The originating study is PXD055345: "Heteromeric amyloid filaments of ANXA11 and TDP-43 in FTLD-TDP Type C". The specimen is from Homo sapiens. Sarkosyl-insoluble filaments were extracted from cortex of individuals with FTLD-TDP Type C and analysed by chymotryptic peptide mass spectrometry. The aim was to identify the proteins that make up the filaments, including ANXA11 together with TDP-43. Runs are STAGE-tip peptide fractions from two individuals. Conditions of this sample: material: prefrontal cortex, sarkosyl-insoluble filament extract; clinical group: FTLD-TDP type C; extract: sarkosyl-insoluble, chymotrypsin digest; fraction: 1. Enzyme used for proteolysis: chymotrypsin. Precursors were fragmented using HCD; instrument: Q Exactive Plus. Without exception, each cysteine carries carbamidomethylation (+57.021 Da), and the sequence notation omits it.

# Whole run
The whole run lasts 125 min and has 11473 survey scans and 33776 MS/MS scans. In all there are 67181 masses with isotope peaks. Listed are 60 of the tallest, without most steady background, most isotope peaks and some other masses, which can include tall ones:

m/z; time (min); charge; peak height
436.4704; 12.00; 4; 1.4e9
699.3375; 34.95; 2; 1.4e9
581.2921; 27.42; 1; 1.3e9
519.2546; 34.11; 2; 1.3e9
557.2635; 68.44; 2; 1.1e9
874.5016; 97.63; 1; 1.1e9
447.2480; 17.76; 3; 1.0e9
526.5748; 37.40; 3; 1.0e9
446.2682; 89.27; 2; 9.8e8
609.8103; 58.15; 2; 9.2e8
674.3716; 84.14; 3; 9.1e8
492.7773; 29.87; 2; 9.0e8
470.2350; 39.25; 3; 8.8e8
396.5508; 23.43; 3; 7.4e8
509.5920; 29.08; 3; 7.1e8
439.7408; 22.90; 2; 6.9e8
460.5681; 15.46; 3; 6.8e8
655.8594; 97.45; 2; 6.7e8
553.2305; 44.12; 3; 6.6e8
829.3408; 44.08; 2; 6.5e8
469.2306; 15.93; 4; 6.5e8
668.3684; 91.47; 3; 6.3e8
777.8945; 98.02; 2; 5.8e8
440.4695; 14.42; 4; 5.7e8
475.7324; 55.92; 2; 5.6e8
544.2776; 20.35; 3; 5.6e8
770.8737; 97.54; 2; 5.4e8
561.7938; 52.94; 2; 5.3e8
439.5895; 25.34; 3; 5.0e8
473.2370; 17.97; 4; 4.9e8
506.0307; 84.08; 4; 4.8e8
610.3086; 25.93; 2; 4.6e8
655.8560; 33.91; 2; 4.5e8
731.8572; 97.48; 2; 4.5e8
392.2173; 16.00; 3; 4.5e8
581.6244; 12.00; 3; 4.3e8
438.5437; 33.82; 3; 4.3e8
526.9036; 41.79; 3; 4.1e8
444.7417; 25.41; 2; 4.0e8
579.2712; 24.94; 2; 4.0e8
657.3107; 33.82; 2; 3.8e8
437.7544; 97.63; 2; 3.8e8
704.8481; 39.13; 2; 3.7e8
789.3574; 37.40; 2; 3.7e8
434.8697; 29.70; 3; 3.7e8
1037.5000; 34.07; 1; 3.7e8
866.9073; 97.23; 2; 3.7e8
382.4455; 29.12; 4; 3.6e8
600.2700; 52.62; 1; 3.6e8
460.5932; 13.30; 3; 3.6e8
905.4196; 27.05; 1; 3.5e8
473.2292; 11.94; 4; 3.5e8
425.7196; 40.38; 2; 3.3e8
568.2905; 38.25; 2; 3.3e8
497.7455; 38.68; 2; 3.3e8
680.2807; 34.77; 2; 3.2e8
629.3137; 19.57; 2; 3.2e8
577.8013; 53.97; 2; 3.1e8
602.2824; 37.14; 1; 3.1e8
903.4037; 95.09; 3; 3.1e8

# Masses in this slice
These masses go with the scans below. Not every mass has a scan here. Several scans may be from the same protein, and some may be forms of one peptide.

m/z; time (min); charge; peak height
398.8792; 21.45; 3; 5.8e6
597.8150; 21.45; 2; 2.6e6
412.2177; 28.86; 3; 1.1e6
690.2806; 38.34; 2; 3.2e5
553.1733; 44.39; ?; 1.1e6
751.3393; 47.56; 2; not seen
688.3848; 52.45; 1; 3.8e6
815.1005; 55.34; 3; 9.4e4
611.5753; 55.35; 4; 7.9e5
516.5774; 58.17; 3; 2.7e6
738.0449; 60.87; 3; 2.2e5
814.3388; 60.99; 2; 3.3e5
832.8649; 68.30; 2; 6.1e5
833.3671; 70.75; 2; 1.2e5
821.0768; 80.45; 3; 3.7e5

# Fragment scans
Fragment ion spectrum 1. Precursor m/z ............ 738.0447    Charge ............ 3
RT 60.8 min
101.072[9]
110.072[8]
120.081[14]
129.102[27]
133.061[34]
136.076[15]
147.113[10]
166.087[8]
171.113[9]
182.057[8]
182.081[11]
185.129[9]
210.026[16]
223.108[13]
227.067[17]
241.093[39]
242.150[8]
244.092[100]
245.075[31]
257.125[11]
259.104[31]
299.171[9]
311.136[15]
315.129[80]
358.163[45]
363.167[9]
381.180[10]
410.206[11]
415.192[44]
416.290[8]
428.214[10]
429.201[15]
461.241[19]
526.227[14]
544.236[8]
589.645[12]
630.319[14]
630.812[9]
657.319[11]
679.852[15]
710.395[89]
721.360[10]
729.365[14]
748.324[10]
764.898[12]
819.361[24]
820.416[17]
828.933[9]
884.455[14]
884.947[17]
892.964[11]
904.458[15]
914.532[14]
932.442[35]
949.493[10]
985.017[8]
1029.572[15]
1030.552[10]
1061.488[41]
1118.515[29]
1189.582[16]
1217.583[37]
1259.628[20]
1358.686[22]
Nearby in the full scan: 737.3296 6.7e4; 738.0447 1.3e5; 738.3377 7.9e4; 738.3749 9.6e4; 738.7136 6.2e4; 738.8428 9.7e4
Interpreted peaks: y1 +K 147.113; y4 +AVV 416.290; y9 914.532; y10 +D 1029.572; y12 +DD 1259.628; y12^2+ 630.319; y13 +V 1358.686; y13^2+ 679.852; y15^2+ +AV 764.898; y16^2+ +Q 828.933; y17^2+ +Q 892.964; y18^2+ +L 949.493; y19^2+ +A 985.017; b2 +DQ 244.092; b3 +A 315.129; b4 +L 428.214; y1-H2O 129.102; y16-NH3^2+ 820.416; y17-NH3^2+ 884.455; b2-NH3 227.067; b4-H2O 410.206; internal-QAV 299.171; internal-VVDD 429.201; imm(Q) 101.072
Match: DQALQQAVVDDDANNAKAVVK
How sure: 99%

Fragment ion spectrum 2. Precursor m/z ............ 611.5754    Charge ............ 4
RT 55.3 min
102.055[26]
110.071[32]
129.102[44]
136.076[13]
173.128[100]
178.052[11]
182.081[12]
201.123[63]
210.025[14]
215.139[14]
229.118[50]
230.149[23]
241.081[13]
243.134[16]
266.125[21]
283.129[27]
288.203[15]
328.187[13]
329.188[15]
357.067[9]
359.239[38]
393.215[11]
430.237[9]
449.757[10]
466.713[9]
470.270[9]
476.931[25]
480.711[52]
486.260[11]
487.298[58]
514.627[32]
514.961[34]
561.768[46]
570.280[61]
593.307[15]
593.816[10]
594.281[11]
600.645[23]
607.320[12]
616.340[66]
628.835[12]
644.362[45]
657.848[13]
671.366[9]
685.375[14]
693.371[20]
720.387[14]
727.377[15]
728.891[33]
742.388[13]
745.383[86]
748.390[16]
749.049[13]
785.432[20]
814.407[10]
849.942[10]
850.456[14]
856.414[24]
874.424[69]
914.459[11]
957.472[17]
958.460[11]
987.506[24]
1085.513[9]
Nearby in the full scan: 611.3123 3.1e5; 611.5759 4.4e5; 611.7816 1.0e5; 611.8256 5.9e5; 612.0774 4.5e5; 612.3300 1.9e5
Interpreted peaks: y2 +RL 288.203; y3 +A 359.239; y4 +Q 487.298; y5 +E 616.340; y6 +E 745.383; y7 +E 874.424; y8 +L 987.506; y15^3+ 600.645; y19^3+ 748.390; b2 +SL 201.123; b6 644.362; b11^2+ 657.848; b12^2+ +A 693.371; b13^2+ +A 728.891; b13^3+ 486.260; b14^2+ +L 785.432; y4-NH3 470.270; y6-H2O 727.377; y7-H2O 856.414; a2 173.128; p-NH3^4+ 607.320; internal-LT 215.139; internal-TK 230.149; internal-LE 243.134; imm(E) 102.055
Match: SLTKVDEREKQAALEEEQARL
How sure: 99%

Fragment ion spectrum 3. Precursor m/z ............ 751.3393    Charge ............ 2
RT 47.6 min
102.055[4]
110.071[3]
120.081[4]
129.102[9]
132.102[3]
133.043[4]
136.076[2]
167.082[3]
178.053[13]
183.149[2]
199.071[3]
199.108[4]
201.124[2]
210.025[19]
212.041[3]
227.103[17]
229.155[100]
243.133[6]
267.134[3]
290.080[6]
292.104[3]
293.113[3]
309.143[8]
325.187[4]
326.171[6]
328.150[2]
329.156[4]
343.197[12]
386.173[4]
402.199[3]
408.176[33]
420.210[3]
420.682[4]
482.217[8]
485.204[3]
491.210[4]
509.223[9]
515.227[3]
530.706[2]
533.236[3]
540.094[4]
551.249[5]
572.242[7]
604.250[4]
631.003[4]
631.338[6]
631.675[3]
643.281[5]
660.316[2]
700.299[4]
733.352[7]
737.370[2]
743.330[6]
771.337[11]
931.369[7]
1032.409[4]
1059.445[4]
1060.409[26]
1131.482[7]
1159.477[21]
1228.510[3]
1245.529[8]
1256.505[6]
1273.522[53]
Interpreted peaks: y1 +L 132.102; y2 +P 229.155; y3 +N 343.197; b3 +RGD 329.156; b5 +QD 572.242; b6 +A 643.281; b7 +G 700.299; b8 +A 771.337; b8^2+ 386.173; b9 +C 931.369; b10 +E 1060.409; b10^2+ 530.706; b11 +V 1159.477; b12 +N 1273.522; y3-H2O 325.187; y3-NH3 326.171; b12-NH3 1256.505; a10 1032.409; a11 1131.482; a12 1245.529; internal-CE 290.080; imm(E) 102.055; imm(C(cam)) 133.043
Match: RGDQDAGACEVNPL
How sure: 99%

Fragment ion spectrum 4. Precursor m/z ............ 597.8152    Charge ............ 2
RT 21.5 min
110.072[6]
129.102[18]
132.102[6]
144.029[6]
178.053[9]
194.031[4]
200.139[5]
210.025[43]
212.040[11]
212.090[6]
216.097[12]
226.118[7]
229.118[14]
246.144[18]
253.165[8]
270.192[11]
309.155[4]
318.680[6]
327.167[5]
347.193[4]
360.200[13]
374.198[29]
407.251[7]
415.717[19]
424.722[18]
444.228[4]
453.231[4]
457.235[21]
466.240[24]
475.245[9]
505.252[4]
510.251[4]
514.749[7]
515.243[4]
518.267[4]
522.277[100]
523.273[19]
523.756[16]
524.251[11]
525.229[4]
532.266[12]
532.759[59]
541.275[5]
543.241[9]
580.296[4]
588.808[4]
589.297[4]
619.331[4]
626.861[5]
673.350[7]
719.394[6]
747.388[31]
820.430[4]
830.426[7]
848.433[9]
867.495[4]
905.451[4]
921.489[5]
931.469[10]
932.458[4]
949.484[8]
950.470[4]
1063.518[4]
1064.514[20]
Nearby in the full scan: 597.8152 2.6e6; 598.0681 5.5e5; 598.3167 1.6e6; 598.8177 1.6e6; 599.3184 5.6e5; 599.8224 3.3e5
Interpreted peaks: y1 +L 132.102; y2 +N 246.144; y3 +T 347.193; y6 +PQT 673.350; y9^2+ +RHD 541.275; b2 +LR 270.192; b3 +H 407.251; b4 +D 522.277; b5 +P 619.331; b6 +Q 747.388; b6^2+ 374.198; b7 +T 848.433; b7^2+ 424.722; b8 +T 949.484; b8^2+ 475.245; b9 +N 1063.518; b9^2+ 532.266; y2-NH3 229.118; y9-NH3 1064.514; y9-NH3^2+ 532.759; b2-NH3 253.165; b4-NH3 505.252; b7-H2O 830.426; b7-H2O^2+ 415.717; b8-H2O 931.469; b8-NH3 932.458; b8-H2O^2+ 466.240; b9-NH3^2+ 523.756; a6 719.394; a8 921.489; p-H2O^2+ 588.808; p-NH3^2+ 589.297; internal-TN 216.097; internal-PQ 226.118; internal-PQT-H2O 309.155; internal-PQT 327.167; imm(H) 110.072
Match: LRHDPQTTNL
How sure: 99%

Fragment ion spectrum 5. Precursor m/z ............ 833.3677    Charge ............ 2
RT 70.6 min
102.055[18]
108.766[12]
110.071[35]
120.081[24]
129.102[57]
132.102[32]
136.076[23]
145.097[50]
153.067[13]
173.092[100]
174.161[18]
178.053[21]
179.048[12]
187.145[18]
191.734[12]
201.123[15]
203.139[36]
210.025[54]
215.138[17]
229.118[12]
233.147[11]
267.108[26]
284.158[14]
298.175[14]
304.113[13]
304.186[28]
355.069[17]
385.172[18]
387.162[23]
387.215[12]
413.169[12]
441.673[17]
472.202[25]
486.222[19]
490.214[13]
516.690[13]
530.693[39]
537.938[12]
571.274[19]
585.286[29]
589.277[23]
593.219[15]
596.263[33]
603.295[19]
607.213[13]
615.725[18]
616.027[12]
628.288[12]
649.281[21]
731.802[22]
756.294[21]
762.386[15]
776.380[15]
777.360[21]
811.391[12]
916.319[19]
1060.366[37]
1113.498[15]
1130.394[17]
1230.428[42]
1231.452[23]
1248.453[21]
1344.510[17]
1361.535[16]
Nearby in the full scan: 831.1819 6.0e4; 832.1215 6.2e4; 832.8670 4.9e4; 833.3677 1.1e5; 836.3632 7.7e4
Interpreted peaks: y1 +L 132.102; y2 +A 203.139; y3 +T 304.186; b2 +HE 267.108; b5 +TLD 596.263; b6 +C 756.294; b7 +C 916.319; b9 +GS 1060.366; b9^2+ 530.693; b11 +ST 1248.453; b12 +L 1361.535; b13^2+ +T 731.802; b11-H2O 1230.428; b11-H2O^2+ 615.725; imm(E) 102.055; imm(H) 110.071
Match: HETLDCCGSSTLTAL selected as M+1
How sure: 99%

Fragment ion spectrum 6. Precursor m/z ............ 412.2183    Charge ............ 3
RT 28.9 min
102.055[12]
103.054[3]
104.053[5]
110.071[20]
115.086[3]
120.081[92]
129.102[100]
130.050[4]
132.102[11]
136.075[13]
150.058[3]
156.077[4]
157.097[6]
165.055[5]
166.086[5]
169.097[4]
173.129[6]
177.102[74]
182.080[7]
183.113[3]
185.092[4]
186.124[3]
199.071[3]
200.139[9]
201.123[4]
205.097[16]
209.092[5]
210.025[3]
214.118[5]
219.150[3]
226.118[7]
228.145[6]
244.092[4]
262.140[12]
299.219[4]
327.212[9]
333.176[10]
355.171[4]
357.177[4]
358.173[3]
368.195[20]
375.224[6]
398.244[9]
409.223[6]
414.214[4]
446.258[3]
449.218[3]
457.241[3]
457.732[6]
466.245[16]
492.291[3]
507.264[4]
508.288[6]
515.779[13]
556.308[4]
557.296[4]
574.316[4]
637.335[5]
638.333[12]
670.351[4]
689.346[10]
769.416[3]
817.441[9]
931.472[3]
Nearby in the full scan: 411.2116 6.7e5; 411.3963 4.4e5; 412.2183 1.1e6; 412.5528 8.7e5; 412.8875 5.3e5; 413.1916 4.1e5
Interpreted peaks: y2 +KD 262.140; y3 +A 333.176; y4 +I 446.258; y5 +Q 574.316; y6 +D 689.346; y7 +K 817.441; y7^2+ 409.223; y8^2+ +N 466.245; y9^2+ +V 515.779; b2 +GF 205.097; y5-H2O 556.308; y5-NH3 557.296; y8-H2O^2+ 457.241; y8-NH3^2+ 457.732; y9-NH3^2+ 507.264; a2 177.102; internal-VN-CO 186.124; internal-AK 200.139; internal-VN 214.118; internal-DQ 244.092; internal-DQI 357.177; internal-NKD 358.173; imm(F) 120.081
Match: GFVNKDQIAKD
How sure: 99%

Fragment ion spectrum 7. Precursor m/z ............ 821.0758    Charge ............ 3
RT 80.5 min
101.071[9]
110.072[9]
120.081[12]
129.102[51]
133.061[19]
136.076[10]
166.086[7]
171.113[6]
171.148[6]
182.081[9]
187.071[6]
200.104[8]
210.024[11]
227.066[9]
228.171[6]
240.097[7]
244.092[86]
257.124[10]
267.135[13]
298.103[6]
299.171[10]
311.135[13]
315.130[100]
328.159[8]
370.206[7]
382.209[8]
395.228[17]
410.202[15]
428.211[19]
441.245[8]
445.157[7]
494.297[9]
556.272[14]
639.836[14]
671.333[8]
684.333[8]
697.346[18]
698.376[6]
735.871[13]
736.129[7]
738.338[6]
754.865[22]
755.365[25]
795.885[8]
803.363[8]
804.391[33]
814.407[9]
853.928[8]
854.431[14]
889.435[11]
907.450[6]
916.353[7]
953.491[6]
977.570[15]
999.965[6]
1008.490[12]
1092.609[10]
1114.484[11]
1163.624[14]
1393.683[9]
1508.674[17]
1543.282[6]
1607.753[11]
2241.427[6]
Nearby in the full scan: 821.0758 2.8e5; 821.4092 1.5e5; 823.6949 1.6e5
Against scan 1, the neutral mass is about 249.09 Da heavier. Recurring here: scan 1's b2, b3 and b4. Moved by the same mass, divided by the ion's charge: scan 1's y9 to 1163.624 (y11 here), y12^2+ to 754.865 (y14^2+ here), y13^2+ to 804.391 (y15^2+ here), y15^2+ to 889.435 (y17^2+ here).
Interpreted peaks: y1 +F 166.086; y2 +T 267.135; y3 +K 395.228; y4 +V 494.297; y9 977.570; y10 +N(+0.98) 1092.609; y11 +A 1163.624; y12^2+ +D 639.836; y13 +D 1393.683; y13^2+ 697.346; y14^2+ +D 754.865; y15^2+ +V 804.391; y16^2+ +V 853.928; y17^2+ +A 889.435; b2 +DQ 244.092; b3 +A 315.130; b4 +L 428.211; b5 +Q 556.272; b6 +Q 684.333; b7 +A 755.365; b8 +V 854.431; b9 +V 953.491; y15-NH3^2+ 795.885; y19-H2O^2+ 1008.490; b2-NH3 227.066; b3-NH3 298.103; b4-H2O 410.202; b7-NH3 738.338; internal-AV 171.113; internal-DA 187.071; internal-QA 200.104; internal-VK 228.171; internal-QQ 257.124; internal-QAV 299.171; internal-QQA 328.159; internal-LQQ 370.206; internal-QALQ 441.245; internal-VDDD 445.157; imm(Q) 101.071; imm(F) 120.081
Match: DQALQQAVVDDDAN(+0.98)NAKAVVKTF
How sure: 95%

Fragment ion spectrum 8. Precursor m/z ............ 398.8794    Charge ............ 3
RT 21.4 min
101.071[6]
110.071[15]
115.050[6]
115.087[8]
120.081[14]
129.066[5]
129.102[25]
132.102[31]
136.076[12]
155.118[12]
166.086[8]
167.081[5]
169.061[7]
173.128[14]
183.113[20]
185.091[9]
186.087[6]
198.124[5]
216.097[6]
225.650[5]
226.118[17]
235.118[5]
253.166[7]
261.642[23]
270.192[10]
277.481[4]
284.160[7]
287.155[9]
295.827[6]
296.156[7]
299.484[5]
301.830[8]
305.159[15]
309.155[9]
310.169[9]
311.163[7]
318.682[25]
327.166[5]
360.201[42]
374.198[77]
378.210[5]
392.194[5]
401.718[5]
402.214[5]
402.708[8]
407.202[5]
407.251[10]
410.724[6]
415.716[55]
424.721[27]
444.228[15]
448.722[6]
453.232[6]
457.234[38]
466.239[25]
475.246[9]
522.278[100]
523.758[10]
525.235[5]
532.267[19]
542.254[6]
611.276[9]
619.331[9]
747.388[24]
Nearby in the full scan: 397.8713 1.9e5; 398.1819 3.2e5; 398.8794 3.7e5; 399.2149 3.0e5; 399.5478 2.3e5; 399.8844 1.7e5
Same neutral mass as scan 4, at another charge and at about the same time. Recurring here: scan 4's b4, b5, b6, b6^2+, b7^2+, b8^2+, b9^2+ and y1.
Interpreted peaks: y1 +L 132.102; b2 +LR 270.192; b3 +H 407.251; b4 +D 522.278; b4^2+ 261.642; b5 +P 619.331; b5^2+ 310.169; b6 +Q 747.388; b6^2+ 374.198; b7^2+ +T 424.721; b8^2+ +T 475.246; b9^2+ +N 532.267; b2-NH3 253.166; b7-H2O^2+ 415.716; b8-H2O^2+ 466.239; b9-NH3^2+ 523.758; internal-PQ-CO 198.124; internal-TN 216.097; internal-PQ 226.118; internal-PQT-H2O 309.155; internal-PQT 327.166; internal-PQTTN 542.254; imm(Q) 101.071; imm(H) 110.071
Match: LRHDPQTTNL
How sure: 99%

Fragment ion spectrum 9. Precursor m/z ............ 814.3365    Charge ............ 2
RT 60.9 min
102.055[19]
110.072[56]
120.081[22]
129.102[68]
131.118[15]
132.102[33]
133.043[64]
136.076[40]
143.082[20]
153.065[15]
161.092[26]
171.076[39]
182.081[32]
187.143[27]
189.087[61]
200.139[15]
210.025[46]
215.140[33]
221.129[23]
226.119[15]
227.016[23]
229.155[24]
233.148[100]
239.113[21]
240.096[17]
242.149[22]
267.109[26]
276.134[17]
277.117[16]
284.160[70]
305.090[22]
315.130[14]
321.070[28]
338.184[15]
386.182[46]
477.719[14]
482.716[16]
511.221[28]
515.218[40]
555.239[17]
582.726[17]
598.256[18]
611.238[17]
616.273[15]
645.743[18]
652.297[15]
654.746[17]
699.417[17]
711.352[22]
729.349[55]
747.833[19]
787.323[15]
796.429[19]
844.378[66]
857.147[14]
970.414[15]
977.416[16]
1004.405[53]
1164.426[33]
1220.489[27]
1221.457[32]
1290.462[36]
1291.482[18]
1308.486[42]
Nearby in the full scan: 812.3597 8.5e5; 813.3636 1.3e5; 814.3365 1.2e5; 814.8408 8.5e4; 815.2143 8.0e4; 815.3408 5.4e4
Interpreted peaks: y1 +L 132.102; y2 +T 233.148; b3 +TFH 386.182; b4 +E 515.218; b5 +T 616.273; b6 +L 729.349; b7 +D 844.378; b8 +C 1004.405; b9 +C 1164.426; b9^2+ 582.726; b10 +G 1221.457; b10^2+ 611.238; b11 +S 1308.486; b11^2+ 654.746; y2-H2O 215.140; b5-H2O 598.256; b6-H2O 711.352; b11-H2O 1290.462; b11-H2O^2+ 645.743; a2 221.129; internal-ST-CO 161.092; internal-ST-H2O 171.076; internal-ST 189.087; internal-HE-CO 239.113; internal-HE 267.109; internal-CGS 305.090; imm(E) 102.055; imm(H) 110.072; imm(F) 120.081; imm(C(cam)) 133.043
Match: TFHETLDCCGSSTL
How sure: 99%

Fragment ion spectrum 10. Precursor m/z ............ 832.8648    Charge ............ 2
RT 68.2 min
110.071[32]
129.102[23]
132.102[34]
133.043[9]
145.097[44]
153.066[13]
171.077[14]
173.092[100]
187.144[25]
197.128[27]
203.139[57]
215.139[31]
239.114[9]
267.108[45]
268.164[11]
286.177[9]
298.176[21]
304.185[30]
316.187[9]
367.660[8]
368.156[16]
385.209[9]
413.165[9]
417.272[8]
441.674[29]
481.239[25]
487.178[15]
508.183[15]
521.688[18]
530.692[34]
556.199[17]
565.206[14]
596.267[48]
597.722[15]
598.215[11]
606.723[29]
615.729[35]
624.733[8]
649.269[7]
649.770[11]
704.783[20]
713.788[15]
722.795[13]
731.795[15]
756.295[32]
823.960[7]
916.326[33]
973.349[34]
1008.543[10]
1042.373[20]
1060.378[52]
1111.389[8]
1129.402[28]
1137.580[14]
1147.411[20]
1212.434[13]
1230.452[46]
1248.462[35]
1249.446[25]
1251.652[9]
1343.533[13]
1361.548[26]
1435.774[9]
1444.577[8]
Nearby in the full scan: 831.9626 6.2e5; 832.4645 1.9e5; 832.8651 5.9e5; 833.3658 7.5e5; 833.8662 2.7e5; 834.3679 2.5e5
Interpreted peaks: y1 +L 132.102; y2 +A 203.139; y3 +T 304.185; y4 +L 417.272; b2 +HE 267.108; b3 +T 368.156; b4 +L 481.239; b5 +D 596.267; b6 +C 756.295; b7 +C 916.326; b8 +G 973.349; b8^2+ 487.178; b9 +S 1060.378; b9^2+ 530.692; b10 +S 1147.411; b11 +T 1248.462; b11^2+ 624.733; b12 +L 1361.548; b13^2+ +T 731.795; y3-H2O 286.177; b9-H2O 1042.373; b9-H2O^2+ 521.688; b10-H2O 1129.402; b10-H2O^2+ 565.206; b11-H2O 1230.452; b11-H2O^2+ 615.729; b12-H2O 1343.533; b13-H2O 1444.577; b13-H2O^2+ 722.795; a2 239.114; internal-TA-CO 145.097; internal-TA 173.092; internal-TL-CO 187.144; internal-TL-H2O 197.128; internal-TL 215.139; internal-TLT-H2O 298.176; internal-TLT 316.187; imm(H) 110.071; imm(C(cam)) 133.043
Match: HETLDCCGSSTLTAL
How sure: 99%

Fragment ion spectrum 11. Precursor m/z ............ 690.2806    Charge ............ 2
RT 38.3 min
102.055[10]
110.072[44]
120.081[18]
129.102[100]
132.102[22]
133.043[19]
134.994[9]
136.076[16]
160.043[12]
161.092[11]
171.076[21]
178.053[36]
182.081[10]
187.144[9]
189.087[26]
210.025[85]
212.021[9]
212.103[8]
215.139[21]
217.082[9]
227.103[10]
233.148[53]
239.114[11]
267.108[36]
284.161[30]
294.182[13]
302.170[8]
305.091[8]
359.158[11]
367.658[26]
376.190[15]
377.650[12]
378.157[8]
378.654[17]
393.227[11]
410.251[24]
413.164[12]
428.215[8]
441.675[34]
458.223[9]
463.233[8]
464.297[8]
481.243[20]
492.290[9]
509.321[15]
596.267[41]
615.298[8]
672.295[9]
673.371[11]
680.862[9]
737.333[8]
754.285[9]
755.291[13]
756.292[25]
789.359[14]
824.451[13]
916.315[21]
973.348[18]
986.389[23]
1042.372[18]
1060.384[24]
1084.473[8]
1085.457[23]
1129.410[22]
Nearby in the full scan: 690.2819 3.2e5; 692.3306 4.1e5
Relative to scan 9, the neutral mass is about 248.11 Da lighter. Shared peaks include that scan's y1 and y2. Moved by the same mass: that scan's b4 to 267.108 (b2 here), b6 to 481.243 (b4 here), b7 to 596.267 (b5 here), b8 to 756.292 (b6 here), b9 to 916.315 (b7 here).
Interpreted peaks: y1 +L 132.102; y2 +T 233.148; b2 +HE 267.108; b4 +TL 481.243; b5 +D 596.267; b6 +C 756.292; b6^2+ 378.654; b7 +C 916.315; b8 +G 973.348; b9 +S 1060.384; y2-H2O 215.139; y3-H2O 302.170; b4-H2O 463.233; b9-H2O 1042.372; b10-H2O 1129.410; a2 239.114; internal-CGS 305.091; imm(E) 102.055; imm(H) 110.072; imm(C(cam)) 133.043
Match: HETLDCCGSSTL
How sure: 99%

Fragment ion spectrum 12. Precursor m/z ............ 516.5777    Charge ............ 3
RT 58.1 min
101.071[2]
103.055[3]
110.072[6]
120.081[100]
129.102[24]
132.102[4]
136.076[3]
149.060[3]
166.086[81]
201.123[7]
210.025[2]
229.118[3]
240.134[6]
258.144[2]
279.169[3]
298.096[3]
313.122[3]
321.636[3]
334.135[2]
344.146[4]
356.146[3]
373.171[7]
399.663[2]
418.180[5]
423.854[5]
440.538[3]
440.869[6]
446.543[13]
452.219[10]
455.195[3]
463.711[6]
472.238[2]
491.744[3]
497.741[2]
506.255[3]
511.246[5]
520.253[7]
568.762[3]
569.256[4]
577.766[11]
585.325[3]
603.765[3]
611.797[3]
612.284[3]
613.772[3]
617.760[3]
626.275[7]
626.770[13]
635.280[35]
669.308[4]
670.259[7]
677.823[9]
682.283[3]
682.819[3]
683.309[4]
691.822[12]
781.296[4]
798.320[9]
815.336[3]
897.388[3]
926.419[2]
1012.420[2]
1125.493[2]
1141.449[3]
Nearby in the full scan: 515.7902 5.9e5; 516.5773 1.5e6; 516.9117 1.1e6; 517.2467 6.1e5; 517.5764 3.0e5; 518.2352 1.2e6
Interpreted peaks: y1 +F 166.086; y2 +L 279.169; b2 +KE 258.144; b3 +D 373.171; b5 +CH 670.259; b6 +Q 798.320; b6^2+ 399.663; b7 +K 926.419; b7^2+ 463.711; b8^2+ +I 520.253; b9^2+ +D 577.766; b10^2+ +D 635.280; b11^2+ +L 691.822; b2-H2O 240.134; b3-NH3 356.146; b6-NH3 781.296; b7-NH3^2+ 455.195; b8-H2O^2+ 511.246; b9-H2O^2+ 568.762; b9-NH3^2+ 569.256; b10-H2O^2+ 626.275; b10-NH3^2+ 626.770; b11-H2O^2+ 682.819; b11-NH3^2+ 683.309; internal-ID-CO 201.123; internal-ID 229.118; internal-CH 298.096; internal-IDD 344.146; internal-KIDD 472.238; imm(Q) 101.071; imm(H) 110.072; imm(F) 120.081
Match: KEDCHQKIDDLF
How sure: 99%

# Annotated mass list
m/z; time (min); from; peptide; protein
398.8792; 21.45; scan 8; LRHDPQTTNL; CD81
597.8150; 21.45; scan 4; LRHDPQTTNL; CD81
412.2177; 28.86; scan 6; GFVNKDQIAKD; CD81
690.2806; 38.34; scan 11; HETLDCCGSSTL; CD81
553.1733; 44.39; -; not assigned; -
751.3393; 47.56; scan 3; RGDQDAGACEVNPL; AOC3
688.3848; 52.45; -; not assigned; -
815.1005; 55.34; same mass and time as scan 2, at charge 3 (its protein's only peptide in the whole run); SLTKVDEREKQAALEEEQARL; PICALM (rests on one peptide)
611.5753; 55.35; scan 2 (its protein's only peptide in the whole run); SLTKVDEREKQAALEEEQARL; PICALM (rests on one peptide)
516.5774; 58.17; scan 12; KEDCHQKIDDLF; CD81
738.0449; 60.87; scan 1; DQALQQAVVDDDANNAKAVVK; CD81
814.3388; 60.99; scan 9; TFHETLDCCGSSTL; CD81
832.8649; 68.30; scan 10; HETLDCCGSSTLTAL; CD81
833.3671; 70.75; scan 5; HETLDCCGSSTLTAL selected as M+1; CD81
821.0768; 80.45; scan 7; DQALQQAVVDDDAN(+0.98)NAKAVVKTF; CD81

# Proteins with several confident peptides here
- Scans 1, 4, 5, 6, 7, 8, 9, 10, 11 and 12: 8 peptides of CD81 antigen (CD81, P60033). These scans cover residues 35-44, 112-122, 128-165 and 187-198 of its 236 residues.